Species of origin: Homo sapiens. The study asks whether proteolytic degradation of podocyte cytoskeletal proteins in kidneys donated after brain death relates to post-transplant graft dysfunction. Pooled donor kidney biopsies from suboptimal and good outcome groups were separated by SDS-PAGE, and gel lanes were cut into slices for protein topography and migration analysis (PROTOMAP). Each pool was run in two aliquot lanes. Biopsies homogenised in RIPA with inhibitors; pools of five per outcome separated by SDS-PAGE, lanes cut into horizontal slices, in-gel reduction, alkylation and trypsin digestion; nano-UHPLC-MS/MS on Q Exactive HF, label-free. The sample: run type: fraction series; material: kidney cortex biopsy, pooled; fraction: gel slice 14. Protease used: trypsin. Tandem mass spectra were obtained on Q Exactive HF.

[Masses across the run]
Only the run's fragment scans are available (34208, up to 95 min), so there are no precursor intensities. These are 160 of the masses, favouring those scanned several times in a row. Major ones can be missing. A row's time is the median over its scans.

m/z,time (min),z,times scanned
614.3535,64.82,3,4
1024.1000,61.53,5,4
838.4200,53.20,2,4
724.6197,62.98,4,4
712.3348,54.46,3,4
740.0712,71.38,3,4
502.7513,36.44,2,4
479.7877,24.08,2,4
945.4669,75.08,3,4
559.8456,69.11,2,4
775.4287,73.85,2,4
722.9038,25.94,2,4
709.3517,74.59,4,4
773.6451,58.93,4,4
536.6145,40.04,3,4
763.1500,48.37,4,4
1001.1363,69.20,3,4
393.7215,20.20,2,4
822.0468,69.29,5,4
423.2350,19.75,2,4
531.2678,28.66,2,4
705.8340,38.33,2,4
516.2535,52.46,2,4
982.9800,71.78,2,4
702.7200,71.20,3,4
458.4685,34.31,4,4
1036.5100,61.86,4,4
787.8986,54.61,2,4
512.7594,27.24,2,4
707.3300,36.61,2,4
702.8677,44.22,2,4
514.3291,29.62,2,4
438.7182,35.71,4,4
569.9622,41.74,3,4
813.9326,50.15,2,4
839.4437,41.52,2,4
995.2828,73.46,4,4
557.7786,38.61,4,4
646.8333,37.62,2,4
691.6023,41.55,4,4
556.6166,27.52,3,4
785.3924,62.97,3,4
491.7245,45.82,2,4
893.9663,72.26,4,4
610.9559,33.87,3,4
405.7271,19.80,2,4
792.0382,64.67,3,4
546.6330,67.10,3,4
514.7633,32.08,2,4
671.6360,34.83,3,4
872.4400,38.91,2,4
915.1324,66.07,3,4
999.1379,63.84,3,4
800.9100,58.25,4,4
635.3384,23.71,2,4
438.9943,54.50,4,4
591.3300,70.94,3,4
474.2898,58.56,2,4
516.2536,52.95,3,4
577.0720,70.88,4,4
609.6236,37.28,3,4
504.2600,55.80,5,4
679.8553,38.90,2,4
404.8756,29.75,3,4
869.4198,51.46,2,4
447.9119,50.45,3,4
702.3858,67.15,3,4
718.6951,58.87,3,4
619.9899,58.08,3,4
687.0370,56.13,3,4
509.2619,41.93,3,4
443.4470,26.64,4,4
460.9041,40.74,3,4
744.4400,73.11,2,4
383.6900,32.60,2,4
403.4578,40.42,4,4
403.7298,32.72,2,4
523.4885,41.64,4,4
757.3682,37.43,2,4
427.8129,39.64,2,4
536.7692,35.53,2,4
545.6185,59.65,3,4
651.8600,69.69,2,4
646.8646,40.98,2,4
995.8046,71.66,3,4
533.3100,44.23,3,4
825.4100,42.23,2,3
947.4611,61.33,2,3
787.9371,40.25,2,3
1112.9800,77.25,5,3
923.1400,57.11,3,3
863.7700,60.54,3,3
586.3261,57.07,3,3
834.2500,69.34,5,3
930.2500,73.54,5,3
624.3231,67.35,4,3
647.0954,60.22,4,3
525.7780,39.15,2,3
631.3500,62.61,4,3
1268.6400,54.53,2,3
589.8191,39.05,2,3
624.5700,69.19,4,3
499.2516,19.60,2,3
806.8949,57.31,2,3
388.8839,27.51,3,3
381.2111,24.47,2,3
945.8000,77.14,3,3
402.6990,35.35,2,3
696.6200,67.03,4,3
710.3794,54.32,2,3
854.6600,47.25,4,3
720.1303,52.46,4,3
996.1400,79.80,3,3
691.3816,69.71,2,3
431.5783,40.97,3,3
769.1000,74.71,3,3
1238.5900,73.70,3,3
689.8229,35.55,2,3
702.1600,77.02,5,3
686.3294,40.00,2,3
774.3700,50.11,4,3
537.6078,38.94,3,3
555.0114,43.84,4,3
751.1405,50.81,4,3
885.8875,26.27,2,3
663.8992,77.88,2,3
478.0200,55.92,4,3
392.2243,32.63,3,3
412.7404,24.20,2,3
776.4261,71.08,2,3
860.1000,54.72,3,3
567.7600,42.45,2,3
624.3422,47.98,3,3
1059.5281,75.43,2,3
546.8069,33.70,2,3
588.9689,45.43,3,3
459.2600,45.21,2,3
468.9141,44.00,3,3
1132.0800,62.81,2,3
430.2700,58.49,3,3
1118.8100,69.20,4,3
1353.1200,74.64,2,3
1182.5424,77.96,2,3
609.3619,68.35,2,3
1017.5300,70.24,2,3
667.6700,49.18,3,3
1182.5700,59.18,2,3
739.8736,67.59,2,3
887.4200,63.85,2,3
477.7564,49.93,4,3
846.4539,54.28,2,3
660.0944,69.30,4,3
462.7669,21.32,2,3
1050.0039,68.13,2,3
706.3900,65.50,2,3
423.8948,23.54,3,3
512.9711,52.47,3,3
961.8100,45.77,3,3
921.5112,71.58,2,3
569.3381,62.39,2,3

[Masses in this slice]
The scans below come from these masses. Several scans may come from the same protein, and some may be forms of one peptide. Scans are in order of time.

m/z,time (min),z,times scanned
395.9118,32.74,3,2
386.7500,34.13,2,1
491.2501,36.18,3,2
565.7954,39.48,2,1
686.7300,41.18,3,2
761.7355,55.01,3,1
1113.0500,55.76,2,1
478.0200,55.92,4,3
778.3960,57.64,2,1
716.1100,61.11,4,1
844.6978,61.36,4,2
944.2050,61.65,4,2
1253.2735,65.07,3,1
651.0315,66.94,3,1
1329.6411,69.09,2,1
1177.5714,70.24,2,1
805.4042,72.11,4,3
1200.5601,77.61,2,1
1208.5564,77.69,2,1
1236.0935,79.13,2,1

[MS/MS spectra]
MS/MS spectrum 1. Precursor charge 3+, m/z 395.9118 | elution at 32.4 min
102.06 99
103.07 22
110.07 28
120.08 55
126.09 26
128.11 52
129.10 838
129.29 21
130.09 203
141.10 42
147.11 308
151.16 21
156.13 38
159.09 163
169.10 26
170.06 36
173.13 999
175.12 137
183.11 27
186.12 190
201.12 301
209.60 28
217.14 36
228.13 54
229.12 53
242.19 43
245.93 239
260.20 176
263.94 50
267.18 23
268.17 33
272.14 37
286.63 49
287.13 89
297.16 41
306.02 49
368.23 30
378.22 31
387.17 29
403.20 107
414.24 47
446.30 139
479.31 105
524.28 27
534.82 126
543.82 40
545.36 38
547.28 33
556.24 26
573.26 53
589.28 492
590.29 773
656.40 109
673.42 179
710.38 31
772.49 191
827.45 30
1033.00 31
Candidates:
* VEGKVQVSVLK [99%]
Protein: Argininosuccinate synthase (ASS1, P00966)
Marked peaks: 147.11 [y1], 260.20 [y2], 446.30 [y4], 545.36 [y5], 673.42 [y6], 772.49 [y7], 479.31 [y9²⁺], 543.82 [y10²⁺], 229.12 [b2], 414.24 [b4], 827.45 [b8], 129.10 [y1-H2O], 130.09 [y1-NH3], 242.19 [y2-H2O], 656.40 [y6-NH3], 534.82 [y10-H2O²⁺], 201.12 [a2], 102.06 [immonium E]

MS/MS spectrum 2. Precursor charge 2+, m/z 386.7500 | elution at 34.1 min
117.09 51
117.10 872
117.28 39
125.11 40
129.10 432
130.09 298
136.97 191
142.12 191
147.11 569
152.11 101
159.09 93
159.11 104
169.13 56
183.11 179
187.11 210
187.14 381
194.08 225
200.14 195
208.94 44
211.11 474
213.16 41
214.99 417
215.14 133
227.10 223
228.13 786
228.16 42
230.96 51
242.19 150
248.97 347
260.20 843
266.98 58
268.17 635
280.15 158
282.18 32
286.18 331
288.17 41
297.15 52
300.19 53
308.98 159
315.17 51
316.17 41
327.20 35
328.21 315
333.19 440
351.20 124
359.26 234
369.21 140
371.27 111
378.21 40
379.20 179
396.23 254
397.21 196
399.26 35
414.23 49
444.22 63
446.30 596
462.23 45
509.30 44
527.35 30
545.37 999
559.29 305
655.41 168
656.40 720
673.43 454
Relative to scan 1, the neutral mass is about 413.23 Da lighter. The peaks in common include that scan's y1, y2, y4, y5 and y6. Moved by the same mass: scan 1's y7 to 359.26 (y3 here).
Candidates:
* VQVSVLK [99%]
Protein: Argininosuccinate synthase (ASS1, P00966)
Marked peaks: 147.11 [y1], 260.20 [y2], 359.26 [y3], 446.30 [y4], 545.37 [y5], 673.43 [y6], 228.13 [b2], 327.20 [b3], 414.23 [b4], 129.10 [y1-H2O], 130.09 [y1-NH3], 242.19 [y2-H2O], 215.14 [y4-NH3²⁺], 527.35 [y5-H2O], 655.41 [y6-H2O], 656.40 [y6-NH3], 328.21 [y6-H2O²⁺], 211.11 [b2-NH3], 396.23 [b4-H2O], 397.21 [b4-NH3], 200.14 [a2], 159.11 [internal VS-CO], 187.11 [internal VS], 213.16 [internal VL], 268.17 [internal VSV-H2O], 282.18 [internal SVL-H2O], 286.18 [internal VSV], 297.15 [internal QVS-H2O], 300.19 [internal SVL], 315.17 [internal QVS]

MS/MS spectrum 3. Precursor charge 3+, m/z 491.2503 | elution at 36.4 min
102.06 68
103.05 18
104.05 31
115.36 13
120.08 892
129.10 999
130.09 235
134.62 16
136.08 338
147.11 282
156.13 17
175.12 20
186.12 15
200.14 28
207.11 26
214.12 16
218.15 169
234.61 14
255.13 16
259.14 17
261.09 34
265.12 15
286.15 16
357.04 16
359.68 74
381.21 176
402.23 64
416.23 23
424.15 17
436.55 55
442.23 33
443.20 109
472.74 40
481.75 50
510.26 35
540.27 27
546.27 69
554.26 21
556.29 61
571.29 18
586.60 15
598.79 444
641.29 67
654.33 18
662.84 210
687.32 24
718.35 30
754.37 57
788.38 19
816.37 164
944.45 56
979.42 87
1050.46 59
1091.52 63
Candidates:
* FKGRNDLMEYAK [99%]
Protein: Argininosuccinate synthase (ASS1, P00966)
Marked peaks: 147.11 [y1], 218.15 [y2], 381.21 [y3], 510.26 [y4], 641.29 [y5], 754.37 [y6], 598.79 [y10²⁺], 662.84 [y11²⁺], 442.23 [y11³⁺], 718.35 [b6], 359.68 [b6²⁺], 416.23 [b7²⁺], 481.75 [b8²⁺], 1091.52 [b9], 546.27 [b9²⁺], 129.10 [y1-H2O], 130.09 [y1-NH3], 200.14 [y2-H2O], 654.33 [y11-NH3²⁺], 259.14 [b2-NH3], 472.74 [b8-H2O²⁺], 186.12 [internal KG], 261.09 [internal ME], 424.15 [internal MEY], 443.20 [internal GRND], 102.06 [immonium E], 104.05 [immonium M], 120.08 [immonium F], 136.08 [immonium Y]

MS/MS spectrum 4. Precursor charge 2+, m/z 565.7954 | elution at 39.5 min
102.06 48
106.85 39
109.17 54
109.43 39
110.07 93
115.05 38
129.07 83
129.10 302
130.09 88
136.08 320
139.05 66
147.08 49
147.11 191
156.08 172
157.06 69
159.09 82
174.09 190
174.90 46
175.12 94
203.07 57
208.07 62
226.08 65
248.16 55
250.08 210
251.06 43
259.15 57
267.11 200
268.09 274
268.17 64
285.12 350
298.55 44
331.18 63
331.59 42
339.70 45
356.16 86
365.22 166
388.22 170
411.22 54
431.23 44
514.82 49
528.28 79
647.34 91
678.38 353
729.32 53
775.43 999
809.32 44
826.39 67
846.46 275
Candidates:
* [Acetyl]-NQAPPGLYTK [85%]
* anything else [15%]
Protein: Argininosuccinate synthase (ASS1, P00966)
Marked peaks: 147.11 [y1], 248.16 [y2], 411.22 [y3], 678.38 [y6], 339.70 [y6²⁺], 775.43 [y7], 388.22 [y7²⁺], 846.46 [y8], 157.06 [b1], 285.12 [b2], 356.16 [b3], 129.10 [y1-H2O], 130.09 [y1-NH3], 331.18 [y6-NH3²⁺], 267.11 [b2-H2O], 268.09 [b2-NH3], 129.07 [a1], 268.17 [internal PGL], 365.22 [internal PPGL], 431.23 [internal PGLY], 528.28 [internal PPGLY], 136.08 [immonium Y]

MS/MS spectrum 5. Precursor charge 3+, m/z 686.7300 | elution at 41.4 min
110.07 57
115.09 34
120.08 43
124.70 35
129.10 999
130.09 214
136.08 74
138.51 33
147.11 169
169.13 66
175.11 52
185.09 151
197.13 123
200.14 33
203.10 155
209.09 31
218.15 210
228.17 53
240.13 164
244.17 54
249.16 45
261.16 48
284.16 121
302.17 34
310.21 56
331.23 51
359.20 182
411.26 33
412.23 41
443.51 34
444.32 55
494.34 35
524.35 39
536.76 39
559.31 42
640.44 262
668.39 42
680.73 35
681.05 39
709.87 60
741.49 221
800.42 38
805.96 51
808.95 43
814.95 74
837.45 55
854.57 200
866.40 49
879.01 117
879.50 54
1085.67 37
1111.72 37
Candidates:
* TTVKESATEEKLTPVLLAK [99%]
Protein: Dynactin subunit 2 (DCTN2, Q13561)
Marked peaks: 147.11 [y1], 218.15 [y2], 331.23 [y3], 444.32 [y4], 640.44 [y6], 741.49 [y7], 854.57 [y8], 1111.72 [y10], 814.95 [y15²⁺], 879.01 [y16²⁺], 203.10 [b2], 302.17 [b3], 559.31 [b5], 709.87 [b13²⁺], 129.10 [y1-H2O], 130.09 [y1-NH3], 200.14 [y2-H2O], 805.96 [y15-H2O²⁺], 185.09 [b2-H2O], 284.16 [b3-H2O], 800.42 [b8-H2O], 175.11 [a2], 680.73 [parent-H2O³⁺], 681.05 [parent-NH3³⁺], 169.13 [internal PV-CO], 197.13 [internal PV], 228.17 [internal VK], 310.21 [internal PVL], 411.26 [internal LTPV], 494.34 [internal PVLLA]

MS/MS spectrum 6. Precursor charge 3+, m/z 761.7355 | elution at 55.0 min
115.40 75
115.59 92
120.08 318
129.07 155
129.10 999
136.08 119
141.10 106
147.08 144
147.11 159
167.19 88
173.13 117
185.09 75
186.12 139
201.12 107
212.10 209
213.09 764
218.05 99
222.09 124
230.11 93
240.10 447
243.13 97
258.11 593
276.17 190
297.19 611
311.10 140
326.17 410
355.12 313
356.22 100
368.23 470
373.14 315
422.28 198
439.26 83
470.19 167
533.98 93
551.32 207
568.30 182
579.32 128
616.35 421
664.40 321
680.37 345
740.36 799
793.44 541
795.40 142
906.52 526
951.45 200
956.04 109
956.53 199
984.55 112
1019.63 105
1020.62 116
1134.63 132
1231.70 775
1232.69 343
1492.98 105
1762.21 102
Candidates:
* [Formyl]-TQDPAKAPNTPDILEIEFKK [90%]
Protein: Argininosuccinate synthase (ASS1, P00966)
Marked peaks: 147.11 [y1], 422.28 [y3], 551.32 [y4], 664.40 [y5], 793.44 [y6], 906.52 [y7], 1019.63 [y8], 1134.63 [y9], 1231.70 [y10], 616.35 [y10²⁺], 956.04 [y17²⁺], 258.11 [b2], 373.14 [b3], 470.19 [b4], 740.36 [b7], 951.45 [b9], 129.10 [y1-H2O], 240.10 [b2-H2O], 355.12 [b3-H2O], 230.11 [a2], 185.09 [internal DP-CO], 212.10 [internal PN], 213.09 [internal DP], 243.13 [internal LE], 276.17 [internal FK], 297.19 [internal PAK], 326.17 [internal PDI], 356.22 [internal ILE], 368.23 [internal PAKA], 439.26 [internal PDIL], 568.30 [internal PDILE], 579.32 [internal PAKAPN], 120.08 [immonium F]

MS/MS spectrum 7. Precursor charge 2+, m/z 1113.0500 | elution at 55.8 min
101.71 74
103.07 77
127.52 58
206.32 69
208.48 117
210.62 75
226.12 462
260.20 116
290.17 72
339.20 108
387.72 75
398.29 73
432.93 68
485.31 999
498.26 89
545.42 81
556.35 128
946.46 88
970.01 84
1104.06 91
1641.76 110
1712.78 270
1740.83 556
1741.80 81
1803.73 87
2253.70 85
Candidates:
* GNDQVRFELSC[Carbamidomethyl]YSLAPQIK [60%]
* anything else [40%]
Protein: Argininosuccinate synthase (ASS1, P00966), if the peptide is right
Marked peaks: 260.20 [y2], 485.31 [y4], 556.35 [y5], 970.01 [y16²⁺], 1104.06 [parent-H2O²⁺], 226.12 [internal PQ], 339.20 [internal PQI]

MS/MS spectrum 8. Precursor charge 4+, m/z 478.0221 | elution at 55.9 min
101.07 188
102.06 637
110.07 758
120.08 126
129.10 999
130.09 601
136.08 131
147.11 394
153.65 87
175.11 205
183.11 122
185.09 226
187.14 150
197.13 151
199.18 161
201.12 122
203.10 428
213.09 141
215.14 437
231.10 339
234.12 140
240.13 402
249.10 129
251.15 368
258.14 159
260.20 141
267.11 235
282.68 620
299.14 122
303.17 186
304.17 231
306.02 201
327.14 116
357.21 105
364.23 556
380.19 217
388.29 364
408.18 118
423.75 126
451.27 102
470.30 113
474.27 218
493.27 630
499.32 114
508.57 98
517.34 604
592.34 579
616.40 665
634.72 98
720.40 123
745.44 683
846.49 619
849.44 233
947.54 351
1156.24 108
Candidates:
* LLHEVQELTTEVEKIK [90%]
* LHLEVQELTTEVEKIK [5%]
The order of two neighbouring residues is in doubt.
Protein: Dynactin subunit 2 (DCTN2, Q13561)
Marked peaks for the leading candidate: 147.11 [y1], 260.20 [y2], 388.29 [y3], 517.34 [y4], 616.40 [y5], 745.44 [y6], 846.49 [y7], 423.75 [y7²⁺], 947.54 [y8], 474.27 [y8²⁺], 364.23 [b3], 493.27 [b4], 592.34 [b5], 720.40 [b6], 849.44 [b7], 129.10 [y1-H2O], 130.09 [y1-NH3], 499.32 [y4-H2O], 199.18 [a2], 175.11 [internal TT-CO], 185.09 [internal TT-H2O], 187.14 [internal LT-CO], 197.13 [internal LT-H2O], 203.10 [internal TT], 213.09 [internal TE-H2O], 215.14 [internal LT], 231.10 [internal TE], 240.13 [internal EK-H2O], 249.10 [internal HE-H2O], 251.15 [internal LH], 258.14 [internal EK], 267.11 [internal HE], 357.21 [internal VEK], 380.19 [internal LHE], 470.30 [internal VEKI], 101.07 [immonium Q], 102.06 [immonium E], 110.07 [immonium H]

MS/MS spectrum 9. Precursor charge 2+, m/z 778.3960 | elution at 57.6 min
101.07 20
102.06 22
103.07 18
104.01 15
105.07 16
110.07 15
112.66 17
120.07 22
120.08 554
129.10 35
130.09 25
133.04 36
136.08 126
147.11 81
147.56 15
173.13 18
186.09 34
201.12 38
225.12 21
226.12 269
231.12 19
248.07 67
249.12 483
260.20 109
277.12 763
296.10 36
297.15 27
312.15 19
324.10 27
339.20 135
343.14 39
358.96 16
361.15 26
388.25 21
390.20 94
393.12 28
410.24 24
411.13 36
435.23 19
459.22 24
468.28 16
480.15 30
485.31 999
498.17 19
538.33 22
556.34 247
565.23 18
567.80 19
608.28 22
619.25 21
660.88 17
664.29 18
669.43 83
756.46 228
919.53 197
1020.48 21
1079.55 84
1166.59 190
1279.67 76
Candidates:
* FELSC[Carbamidomethyl]YSLAPQIK [99%]
Protein: Argininosuccinate synthase (ASS1, P00966)
Marked peaks: 147.11 [y1], 260.20 [y2], 388.25 [y3], 485.31 [y4], 556.34 [y5], 669.43 [y6], 756.46 [y7], 919.53 [y8], 1079.55 [y9], 1166.59 [y10], 1279.67 [y11], 277.12 [b2], 390.20 [b3], 129.10 [y1-H2O], 130.09 [y1-NH3], 468.28 [y4-NH3], 459.22 [b4-H2O], 619.25 [b5-H2O], 249.12 [a2], 173.13 [internal LS-CO], 201.12 [internal LS], 226.12 [internal PQ], 248.07 [internal SC[Carbamidomethyl]], 296.10 [internal C[Carbamidomethyl]Y-CO], 297.15 [internal APQ], 324.10 [internal C[Carbamidomethyl]Y], 339.20 [internal PQI], 343.14 [internal LSC[Carbamidomethyl]-H2O], 361.15 [internal LSC[Carbamidomethyl]], 393.12 [internal SC[Carbamidomethyl]Y-H2O], 410.24 [internal LAPQ], 411.13 [internal SC[Carbamidomethyl]Y], 101.07 [immonium Q], 102.06 [immonium E], 120.08 [immonium F], 133.04 [immonium C(cam)], 136.08 [immonium Y]

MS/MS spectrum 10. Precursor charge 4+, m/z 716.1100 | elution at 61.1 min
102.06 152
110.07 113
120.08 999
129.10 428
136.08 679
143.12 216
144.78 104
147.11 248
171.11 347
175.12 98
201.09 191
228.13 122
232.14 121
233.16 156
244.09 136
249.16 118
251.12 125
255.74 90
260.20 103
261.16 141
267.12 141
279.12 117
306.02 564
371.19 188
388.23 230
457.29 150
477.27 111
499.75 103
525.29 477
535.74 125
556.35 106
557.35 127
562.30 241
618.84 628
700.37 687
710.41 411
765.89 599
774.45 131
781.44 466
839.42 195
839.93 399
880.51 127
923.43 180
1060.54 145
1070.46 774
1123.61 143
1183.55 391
Candidates:
* DGTTHQTSLELFMYLNEVAGKHGVGR at M+1 [99%]
Protein: Argininosuccinate synthase (ASS1, P00966)
Marked peaks: 175.12 [y1], 232.14 [y2], 388.23 [y4], 525.29 [y5], 710.41 [y7], 781.44 [y8], 880.51 [y9], 1123.61 [y11], 562.30 [y11²⁺], 618.84 [y12²⁺], 700.37 [y13²⁺], 765.89 [y14²⁺], 839.42 [y15²⁺], 1060.54 [y19²⁺], 1070.46 [b10], 535.74 [b10²⁺], 1183.55 [b11], 923.43 [b9-H2O], 143.12 [internal VA-CO], 171.11 [internal VA], 228.13 [internal LN], 233.16 [internal LF-CO], 244.09 [internal NE], 261.16 [internal LF], 279.12 [internal FM], 102.06 [immonium E], 110.07 [immonium H], 120.08 [immonium F], 136.08 [immonium Y]

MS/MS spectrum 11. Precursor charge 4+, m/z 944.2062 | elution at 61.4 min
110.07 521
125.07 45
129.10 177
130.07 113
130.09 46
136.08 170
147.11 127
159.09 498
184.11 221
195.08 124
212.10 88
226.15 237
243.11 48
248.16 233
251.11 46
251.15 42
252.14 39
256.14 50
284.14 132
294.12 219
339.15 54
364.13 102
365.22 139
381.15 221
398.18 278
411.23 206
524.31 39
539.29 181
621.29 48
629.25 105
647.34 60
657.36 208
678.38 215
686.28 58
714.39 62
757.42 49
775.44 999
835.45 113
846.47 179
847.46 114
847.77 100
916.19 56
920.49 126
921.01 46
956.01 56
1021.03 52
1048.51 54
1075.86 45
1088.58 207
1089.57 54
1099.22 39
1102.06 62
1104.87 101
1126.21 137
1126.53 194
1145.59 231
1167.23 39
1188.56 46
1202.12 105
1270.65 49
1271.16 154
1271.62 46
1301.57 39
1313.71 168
Compared with scan 4, the neutral mass is about 2643.22 Da heavier. Shared peaks include that scan's y1, y2, y3, y6, y7 and y8.
Candidates:
* NPWSM[Oxidation]DENLMHISYEAGILENPKNQAPPGLYTK [60%]
* NPWSMDENLM[Oxidation]HISYEAGILENPKNQAPPGLYTK [40%]
These differ only in where the modification sits.
Protein: Argininosuccinate synthase (ASS1, P00966)
Marked peaks for the leading candidate: 147.11 [y1], 248.16 [y2], 411.23 [y3], 524.31 [y4], 678.38 [y6], 775.44 [y7], 846.47 [y8], 1088.58 [y10], 1313.71 [y12], 657.36 [y12²⁺], 714.39 [y13²⁺], 835.45 [y15²⁺], 920.49 [y17²⁺], 956.01 [y18²⁺], 1102.06 [y20²⁺], 1145.59 [y21²⁺], 1202.12 [y22²⁺], 1270.65 [y23²⁺], 847.46 [y23³⁺], 1126.21 [y30³⁺], 212.10 [b2], 398.18 [b3], 686.28 [b11²⁺], 129.10 [y1-H2O], 130.09 [y1-NH3], 757.42 [y7-H2O], 195.08 [b2-NH3], 381.15 [b3-NH3], 184.11 [a2], 226.15 [internal PK], 243.11 [internal NQ], 251.15 [internal HI], 252.14 [internal PPG], 256.14 [internal PW-CO], 284.14 [internal PW], 365.22 [internal PPGL], 539.29 [internal PKNQA], 110.07 [immonium H], 136.08 [immonium Y], 159.09 [immonium W]

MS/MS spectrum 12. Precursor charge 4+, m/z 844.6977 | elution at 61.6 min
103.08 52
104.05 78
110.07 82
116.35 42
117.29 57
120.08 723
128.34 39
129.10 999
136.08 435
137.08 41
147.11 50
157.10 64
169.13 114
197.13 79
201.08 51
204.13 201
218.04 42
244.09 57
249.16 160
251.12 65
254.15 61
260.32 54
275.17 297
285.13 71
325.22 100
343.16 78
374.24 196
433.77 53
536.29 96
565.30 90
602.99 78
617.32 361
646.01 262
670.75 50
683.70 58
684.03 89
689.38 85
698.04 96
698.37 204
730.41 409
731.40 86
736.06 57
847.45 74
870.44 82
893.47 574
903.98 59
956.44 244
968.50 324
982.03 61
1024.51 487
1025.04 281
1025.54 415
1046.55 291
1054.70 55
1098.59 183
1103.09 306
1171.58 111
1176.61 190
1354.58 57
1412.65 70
Candidates:
* GVPVKVTNVKDGTTHQTSLELFMYLNEVAGK [90%]
Protein: Argininosuccinate synthase (ASS1, P00966)
Marked peaks: 147.11 [y1], 204.13 [y2], 275.17 [y3], 374.24 [y4], 617.32 [y6], 730.41 [y7], 893.47 [y8], 1024.51 [y9], 1171.58 [y10], 157.10 [b2], 254.15 [b3], 982.03 [b19²⁺], 1046.55 [b20²⁺], 698.04 [b20³⁺], 1103.09 [b21²⁺], 129.10 [a2], 169.13 [internal VP-CO], 197.13 [internal VP], 244.09 [internal NE], 325.22 [internal PVK], 343.16 [internal NEV], 104.05 [immonium M], 110.07 [immonium H], 120.08 [immonium F], 136.08 [immonium Y], 137.08 [immonium Y iso1]

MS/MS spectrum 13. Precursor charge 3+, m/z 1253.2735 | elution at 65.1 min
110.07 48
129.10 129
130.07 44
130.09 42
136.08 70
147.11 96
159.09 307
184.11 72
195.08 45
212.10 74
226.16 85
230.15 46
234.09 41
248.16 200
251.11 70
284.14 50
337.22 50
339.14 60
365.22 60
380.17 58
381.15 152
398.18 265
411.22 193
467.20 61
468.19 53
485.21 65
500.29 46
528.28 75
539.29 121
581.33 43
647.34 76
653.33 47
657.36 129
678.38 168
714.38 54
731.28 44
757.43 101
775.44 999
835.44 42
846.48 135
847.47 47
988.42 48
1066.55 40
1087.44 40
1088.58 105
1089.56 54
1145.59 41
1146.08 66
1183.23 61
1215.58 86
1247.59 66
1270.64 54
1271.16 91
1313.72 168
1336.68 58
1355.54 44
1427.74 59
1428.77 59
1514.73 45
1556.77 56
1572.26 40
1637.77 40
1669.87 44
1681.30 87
Compared with scan 4, the neutral mass is about 2627.22 Da heavier. The peaks in common include scan 4's y1, y2, y3, y6, y7 and y8.
Candidates:
* NPWSMDENLMHISYEAGILENPKNQAPPGLYTK [99%]
Protein: Argininosuccinate synthase (ASS1, P00966)
Marked peaks: 147.11 [y1], 248.16 [y2], 411.22 [y3], 581.33 [y5], 678.38 [y6], 775.44 [y7], 846.48 [y8], 1088.58 [y10], 1313.72 [y12], 657.36 [y12²⁺], 1427.74 [y13], 714.38 [y13²⁺], 1669.87 [y15], 835.44 [y15²⁺], 1145.59 [y21²⁺], 1270.64 [y23²⁺], 212.10 [b2], 398.18 [b3], 485.21 [b4], 731.28 [b6], 1087.44 [b9], 1355.54 [b11], 988.42 [b17²⁺], 129.10 [y1-H2O], 130.09 [y1-NH3], 230.15 [y2-H2O], 757.43 [y7-H2O], 195.08 [b2-NH3], 380.17 [b3-H2O], 381.15 [b3-NH3], 467.20 [b4-H2O], 468.19 [b4-NH3], 184.11 [a2], 1247.59 [parent-NH3³⁺], 226.16 [internal PK], 284.14 [internal PW], 528.28 [internal PPGLY], 539.29 [internal PKNQA], 110.07 [immonium H], 136.08 [immonium Y], 159.09 [immonium W], 1146.08 [y21²⁺ iso1]

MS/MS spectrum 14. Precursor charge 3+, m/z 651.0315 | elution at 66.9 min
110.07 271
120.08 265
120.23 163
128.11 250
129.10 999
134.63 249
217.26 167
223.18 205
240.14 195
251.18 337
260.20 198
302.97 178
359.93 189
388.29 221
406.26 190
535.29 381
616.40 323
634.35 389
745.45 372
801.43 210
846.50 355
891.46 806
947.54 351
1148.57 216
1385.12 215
Relative to scan 8, this peptide measures about 42.01 Da heavier. The peaks in common include scan 8's y2, y3, y5, y6, y7 and y8. Moved by the same mass: scan 8's b4 to 535.29, b5 to 634.35, b7 to 891.46.
Candidates:
* [Acetyl]-LLHEVQELTTEVEKIK [85%]
* anything else [15%]
Protein: Dynactin subunit 2 (DCTN2, Q13561)
Marked peaks: 260.20 [y2], 388.29 [y3], 616.40 [y5], 745.45 [y6], 846.50 [y7], 947.54 [y8], 535.29 [b4], 634.35 [b5], 891.46 [b7], 129.10 [y1-H2O], 251.18 [b2-H2O], 128.11 [a1], 110.07 [immonium H]

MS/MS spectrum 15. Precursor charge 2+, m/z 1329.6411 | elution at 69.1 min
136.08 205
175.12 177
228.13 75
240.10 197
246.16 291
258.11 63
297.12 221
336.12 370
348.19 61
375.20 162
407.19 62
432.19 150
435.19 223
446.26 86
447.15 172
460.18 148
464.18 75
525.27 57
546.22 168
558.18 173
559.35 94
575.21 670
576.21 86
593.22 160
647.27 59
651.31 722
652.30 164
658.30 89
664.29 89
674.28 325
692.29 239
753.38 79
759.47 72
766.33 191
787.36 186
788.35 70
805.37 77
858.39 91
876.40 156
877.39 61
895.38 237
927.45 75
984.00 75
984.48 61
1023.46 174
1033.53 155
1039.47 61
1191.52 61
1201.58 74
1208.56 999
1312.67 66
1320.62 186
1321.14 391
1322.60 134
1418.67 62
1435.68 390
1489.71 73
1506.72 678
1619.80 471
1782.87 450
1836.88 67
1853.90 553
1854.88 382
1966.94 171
Candidates:
* EQGYDVIAYLANIGQKEDFEEAR [99%]
Protein: Argininosuccinate synthase (ASS1, P00966)
Marked peaks: 175.12 [y1], 246.16 [y2], 375.20 [y3], 651.31 [y5], 766.33 [y6], 895.38 [y7], 1023.46 [y8], 1208.56 [y10], 1435.68 [y12], 1506.72 [y13], 1619.80 [y14], 1782.87 [y15], 1853.90 [y16], 927.45 [y16²⁺], 984.00 [y17²⁺], 1033.53 [y18²⁺], 258.11 [b2], 593.22 [b5], 692.29 [b6], 805.37 [b7], 876.40 [b8], 1039.47 [b9], 877.39 [y7-H2O], 1191.52 [y10-NH3], 652.30 [y11-H2O²⁺], 1418.67 [y12-NH3], 1836.88 [y16-NH3], 240.10 [b2-H2O], 297.12 [b3-H2O], 460.18 [b4-H2O], 575.21 [b5-H2O], 674.28 [b6-H2O], 787.36 [b7-H2O], 788.35 [b7-NH3], 858.39 [b8-H2O], 1489.71 [b14-H2O], 664.29 [a6], 1320.62 [parent-H2O²⁺], 1321.14 [parent-NH3²⁺], 228.13 [internal NI], 336.12 [internal GYD], 348.19 [internal IAY], 435.19 [internal GYDV], 464.18 [internal QGYD], 136.08 [immonium Y]

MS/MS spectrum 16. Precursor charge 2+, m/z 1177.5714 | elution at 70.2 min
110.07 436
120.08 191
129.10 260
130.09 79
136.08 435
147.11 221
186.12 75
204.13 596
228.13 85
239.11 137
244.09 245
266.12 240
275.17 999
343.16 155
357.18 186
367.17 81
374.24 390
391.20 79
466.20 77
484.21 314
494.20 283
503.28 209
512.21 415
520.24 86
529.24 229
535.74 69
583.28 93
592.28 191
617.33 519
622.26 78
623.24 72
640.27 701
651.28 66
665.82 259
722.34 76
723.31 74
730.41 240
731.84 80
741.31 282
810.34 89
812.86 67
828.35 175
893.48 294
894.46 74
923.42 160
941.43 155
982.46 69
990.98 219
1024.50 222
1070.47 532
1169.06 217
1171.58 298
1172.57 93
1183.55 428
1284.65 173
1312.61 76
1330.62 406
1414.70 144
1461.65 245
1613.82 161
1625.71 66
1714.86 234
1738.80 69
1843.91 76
Against scan 12, the neutral mass is about 1021.63 Da lighter. Recurring here: that scan's y2, y3, y4, y6, y7, y8, y9 and y10. Moved by the same mass, divided by the ion's charge: that scan's b20²⁺ to 535.74 (b10²⁺ here), b21²⁺ to 592.28 (b11²⁺ here).
Candidates:
* DGTTHQTSLELFMYLNEVAGK [99%]
Protein: Argininosuccinate synthase (ASS1, P00966)
Marked peaks: 147.11 [y1], 204.13 [y2], 275.17 [y3], 374.24 [y4], 503.28 [y5], 617.33 [y6], 730.41 [y7], 893.48 [y8], 1024.50 [y9], 1171.58 [y10], 1284.65 [y11], 1613.82 [y14], 1714.86 [y15], 512.21 [b5], 640.27 [b6], 741.31 [b7], 828.35 [b8], 941.43 [b9], 1070.47 [b10], 535.74 [b10²⁺], 1183.55 [b11], 592.28 [b11²⁺], 1330.62 [b12], 665.82 [b12²⁺], 1461.65 [b13], 812.86 [b14²⁺], 129.10 [y1-H2O], 130.09 [y1-NH3], 186.12 [y2-H2O], 494.20 [b5-H2O], 622.26 [b6-H2O], 623.24 [b6-NH3], 723.31 [b7-H2O], 810.34 [b8-H2O], 923.42 [b9-H2O], 583.28 [b11-H2O²⁺], 1312.61 [b12-H2O], 722.34 [b13-H2O²⁺], 982.46 [b17-NH3²⁺], 484.21 [a5], 1169.06 [parent-NH3²⁺], 228.13 [internal LN], 239.11 [internal TH], 244.09 [internal NE], 266.12 [internal HQ], 343.16 [internal NEV], 357.18 [internal LNE], 367.17 [internal THQ], 391.20 [internal YLN], 520.24 [internal YLNE], 110.07 [immonium H], 120.08 [immonium F], 136.08 [immonium Y]

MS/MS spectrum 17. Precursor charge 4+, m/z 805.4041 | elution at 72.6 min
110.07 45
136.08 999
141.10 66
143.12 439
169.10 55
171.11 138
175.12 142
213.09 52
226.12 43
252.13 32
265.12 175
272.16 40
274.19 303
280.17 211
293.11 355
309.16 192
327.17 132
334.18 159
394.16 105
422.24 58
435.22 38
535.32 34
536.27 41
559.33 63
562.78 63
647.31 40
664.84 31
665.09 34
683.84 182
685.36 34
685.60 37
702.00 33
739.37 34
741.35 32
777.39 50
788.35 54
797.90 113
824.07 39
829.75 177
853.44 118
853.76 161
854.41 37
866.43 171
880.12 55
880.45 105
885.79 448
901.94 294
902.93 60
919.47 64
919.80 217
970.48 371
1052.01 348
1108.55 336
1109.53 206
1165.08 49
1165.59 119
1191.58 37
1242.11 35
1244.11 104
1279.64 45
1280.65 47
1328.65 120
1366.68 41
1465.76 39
Candidates:
* GIYETPAGTILYHAHLDIEAFTMDREVR [99%]
Protein: Argininosuccinate synthase (ASS1, P00966)
Marked peaks: 175.12 [y1], 274.19 [y2], 559.33 [y4], 280.17 [y4²⁺], 562.78 [y9²⁺], 1366.68 [y11], 683.84 [y11²⁺], 741.35 [y12²⁺], 797.90 [y13²⁺], 866.43 [y14²⁺], 901.94 [y15²⁺], 970.48 [y16²⁺], 647.31 [y16³⁺], 1052.01 [y17²⁺], 1108.55 [y18²⁺], 739.37 [y18³⁺], 1165.08 [y19²⁺], 1244.11 [y21²⁺], 829.75 [y21³⁺], 853.44 [y22³⁺], 885.79 [y23³⁺], 919.47 [y24³⁺], 171.11 [b2], 334.18 [b3], 1279.64 [b12], 143.12 [a2], 141.10 [internal PA-CO], 169.10 [internal PA], 226.12 [internal PAG], 265.12 [internal YE-CO], 272.16 [internal GTI], 293.11 [internal YE], 327.17 [internal TPAG], 394.16 [internal YET], 110.07 [immonium H], 136.08 [immonium Y], 1165.59 [y19²⁺ iso1], 1280.65 [b12 iso1]

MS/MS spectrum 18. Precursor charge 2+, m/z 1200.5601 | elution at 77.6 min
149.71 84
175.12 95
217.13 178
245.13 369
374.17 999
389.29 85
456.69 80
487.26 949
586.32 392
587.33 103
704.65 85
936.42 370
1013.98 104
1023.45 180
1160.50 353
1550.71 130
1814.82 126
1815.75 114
Candidates:
* [Delta:H(2)C(2)]-FAELVYTGFWHSPEC[Carbamidomethyl]EFVR [90%]
Protein: Argininosuccinate synthase (ASS1, P00966)
Marked peaks: 175.12 [y1], 936.42 [y7], 1023.45 [y8], 1160.50 [y9], 1550.71 [y12], 1814.82 [y14], 1013.98 [y16²⁺], 245.13 [b2], 374.17 [b3], 487.26 [b4], 586.32 [b5], 217.13 [a2]

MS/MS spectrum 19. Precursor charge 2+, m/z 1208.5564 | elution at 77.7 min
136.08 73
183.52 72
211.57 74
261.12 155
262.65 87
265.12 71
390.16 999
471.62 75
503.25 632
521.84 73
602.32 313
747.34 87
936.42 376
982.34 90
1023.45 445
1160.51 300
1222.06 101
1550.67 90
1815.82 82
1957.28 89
Relative to scan 18, this peptide measures about 15.99 Da heavier. Shared peaks include scan 18's y7, y8 and y9. Moved by the same mass: scan 18's b2 to 261.12, b3 to 390.16, b4 to 503.25, b5 to 602.32.
Candidates:
* [Acetyl]-FAELVYTGFWHSPEC[Carbamidomethyl]EFVR [90%]
Protein: Argininosuccinate synthase (ASS1, P00966)
Marked peaks: 936.42 [y7], 1023.45 [y8], 1160.51 [y9], 747.34 [y11²⁺], 1550.67 [y12], 261.12 [b2], 390.16 [b3], 503.25 [b4], 602.32 [b5], 265.12 [internal YT], 136.08 [immonium Y]

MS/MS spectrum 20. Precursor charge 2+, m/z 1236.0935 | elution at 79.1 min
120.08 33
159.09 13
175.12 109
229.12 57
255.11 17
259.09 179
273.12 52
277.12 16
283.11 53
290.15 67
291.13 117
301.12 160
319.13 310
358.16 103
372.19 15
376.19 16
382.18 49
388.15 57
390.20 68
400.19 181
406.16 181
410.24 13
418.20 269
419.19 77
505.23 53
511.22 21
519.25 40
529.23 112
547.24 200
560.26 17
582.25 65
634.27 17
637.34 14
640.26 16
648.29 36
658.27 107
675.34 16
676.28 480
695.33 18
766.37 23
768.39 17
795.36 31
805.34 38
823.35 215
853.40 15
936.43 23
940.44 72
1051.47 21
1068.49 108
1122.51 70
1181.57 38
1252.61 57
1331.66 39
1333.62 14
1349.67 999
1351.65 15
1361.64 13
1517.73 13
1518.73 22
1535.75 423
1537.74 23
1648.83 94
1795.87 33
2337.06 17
Candidates:
* [Acetyl]-EFVEEFIWPAIQSSALYEDR [90%]
Protein: Argininosuccinate synthase (ASS1, P00966)
Marked peaks: 175.12 [y1], 290.15 [y2], 419.19 [y3], 582.25 [y4], 695.33 [y5], 766.37 [y6], 853.40 [y7], 940.44 [y8], 1068.49 [y9], 1181.57 [y10], 1252.61 [y11], 1349.67 [y12], 675.34 [y12²⁺], 1535.75 [y13], 768.39 [y13²⁺], 1648.83 [y14], 319.13 [b2], 418.20 [b3], 547.24 [b4], 676.28 [b5], 823.35 [b6], 936.43 [b7], 1122.51 [b8], 273.12 [y2-NH3], 1051.47 [y9-NH3], 1331.66 [y12-H2O], 1517.73 [y13-H2O], 1518.73 [y13-NH3], 301.12 [b2-H2O], 400.19 [b3-H2O], 529.23 [b4-H2O], 658.27 [b5-H2O], 805.34 [b6-H2O], 291.13 [a2], 390.20 [a3], 519.25 [a4], 648.29 [a5], 795.36 [a6], 229.12 [internal VE], 259.09 [internal EE], 277.12 [internal EF], 358.16 [internal VEE], 376.19 [internal FVE], 388.15 [internal EEF-H2O], 406.16 [internal EEF], 410.24 [internal PAIQ], 505.23 [internal FVEE], 120.08 [immonium F], 159.09 [immonium W]

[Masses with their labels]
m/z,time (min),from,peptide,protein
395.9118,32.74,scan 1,VEGKVQVSVLK,ASS1
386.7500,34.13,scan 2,VQVSVLK,ASS1
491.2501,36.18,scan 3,FKGRNDLMEYAK,ASS1
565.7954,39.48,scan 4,[Acetyl]-NQAPPGLYTK,ASS1
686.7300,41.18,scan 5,TTVKESATEEKLTPVLLAK,DCTN2
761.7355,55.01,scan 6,[Formyl]-TQDPAKAPNTPDILEIEFKK,ASS1
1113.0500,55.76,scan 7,GNDQVRFELSC[Carbamidomethyl]YSLAPQIK (uncertain),"ASS1, if the peptide is right"
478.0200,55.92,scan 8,LLHEVQELTTEVEKIK,DCTN2
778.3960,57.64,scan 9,FELSC[Carbamidomethyl]YSLAPQIK,ASS1
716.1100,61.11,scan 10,DGTTHQTSLELFMYLNEVAGKHGVGR at M+1,ASS1
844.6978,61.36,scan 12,GVPVKVTNVKDGTTHQTSLELFMYLNEVAGK,ASS1
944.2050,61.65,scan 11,NPWSM[Oxidation]DENLMHISYEAGILENPKNQAPPGLYTK (site uncertain),ASS1
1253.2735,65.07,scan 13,NPWSMDENLMHISYEAGILENPKNQAPPGLYTK,ASS1
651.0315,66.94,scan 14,[Acetyl]-LLHEVQELTTEVEKIK,DCTN2
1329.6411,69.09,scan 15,EQGYDVIAYLANIGQKEDFEEAR,ASS1
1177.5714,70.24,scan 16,DGTTHQTSLELFMYLNEVAGK,ASS1
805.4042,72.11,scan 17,GIYETPAGTILYHAHLDIEAFTMDREVR,ASS1
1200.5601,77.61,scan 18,[Delta:H(2)C(2)]-FAELVYTGFWHSPEC[Carbamidomethyl]EFVR,ASS1
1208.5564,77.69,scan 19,[Acetyl]-FAELVYTGFWHSPEC[Carbamidomethyl]EFVR,ASS1
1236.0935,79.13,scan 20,[Acetyl]-EFVEEFIWPAIQSSALYEDR,ASS1

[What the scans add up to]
- Scans 1, 2, 3, 4, 6, 9, 10, 11, 12, 13, 15, 16, 17, 18, 19 and 20: 14 peptides of Argininosuccinate synthase (ASS1, P00966). These scans cover residues 26-48, 67-86, 128-140, 154-165, 177-265, 280-307, 317-335 and 345-355 of its 412 residues. Scan 7 may belong here too.
- Scans 5, 8 and 14: 2 peptides of Dynactin subunit 2 (DCTN2, Q13561). These scans cover residues 106-140 of its 401 residues.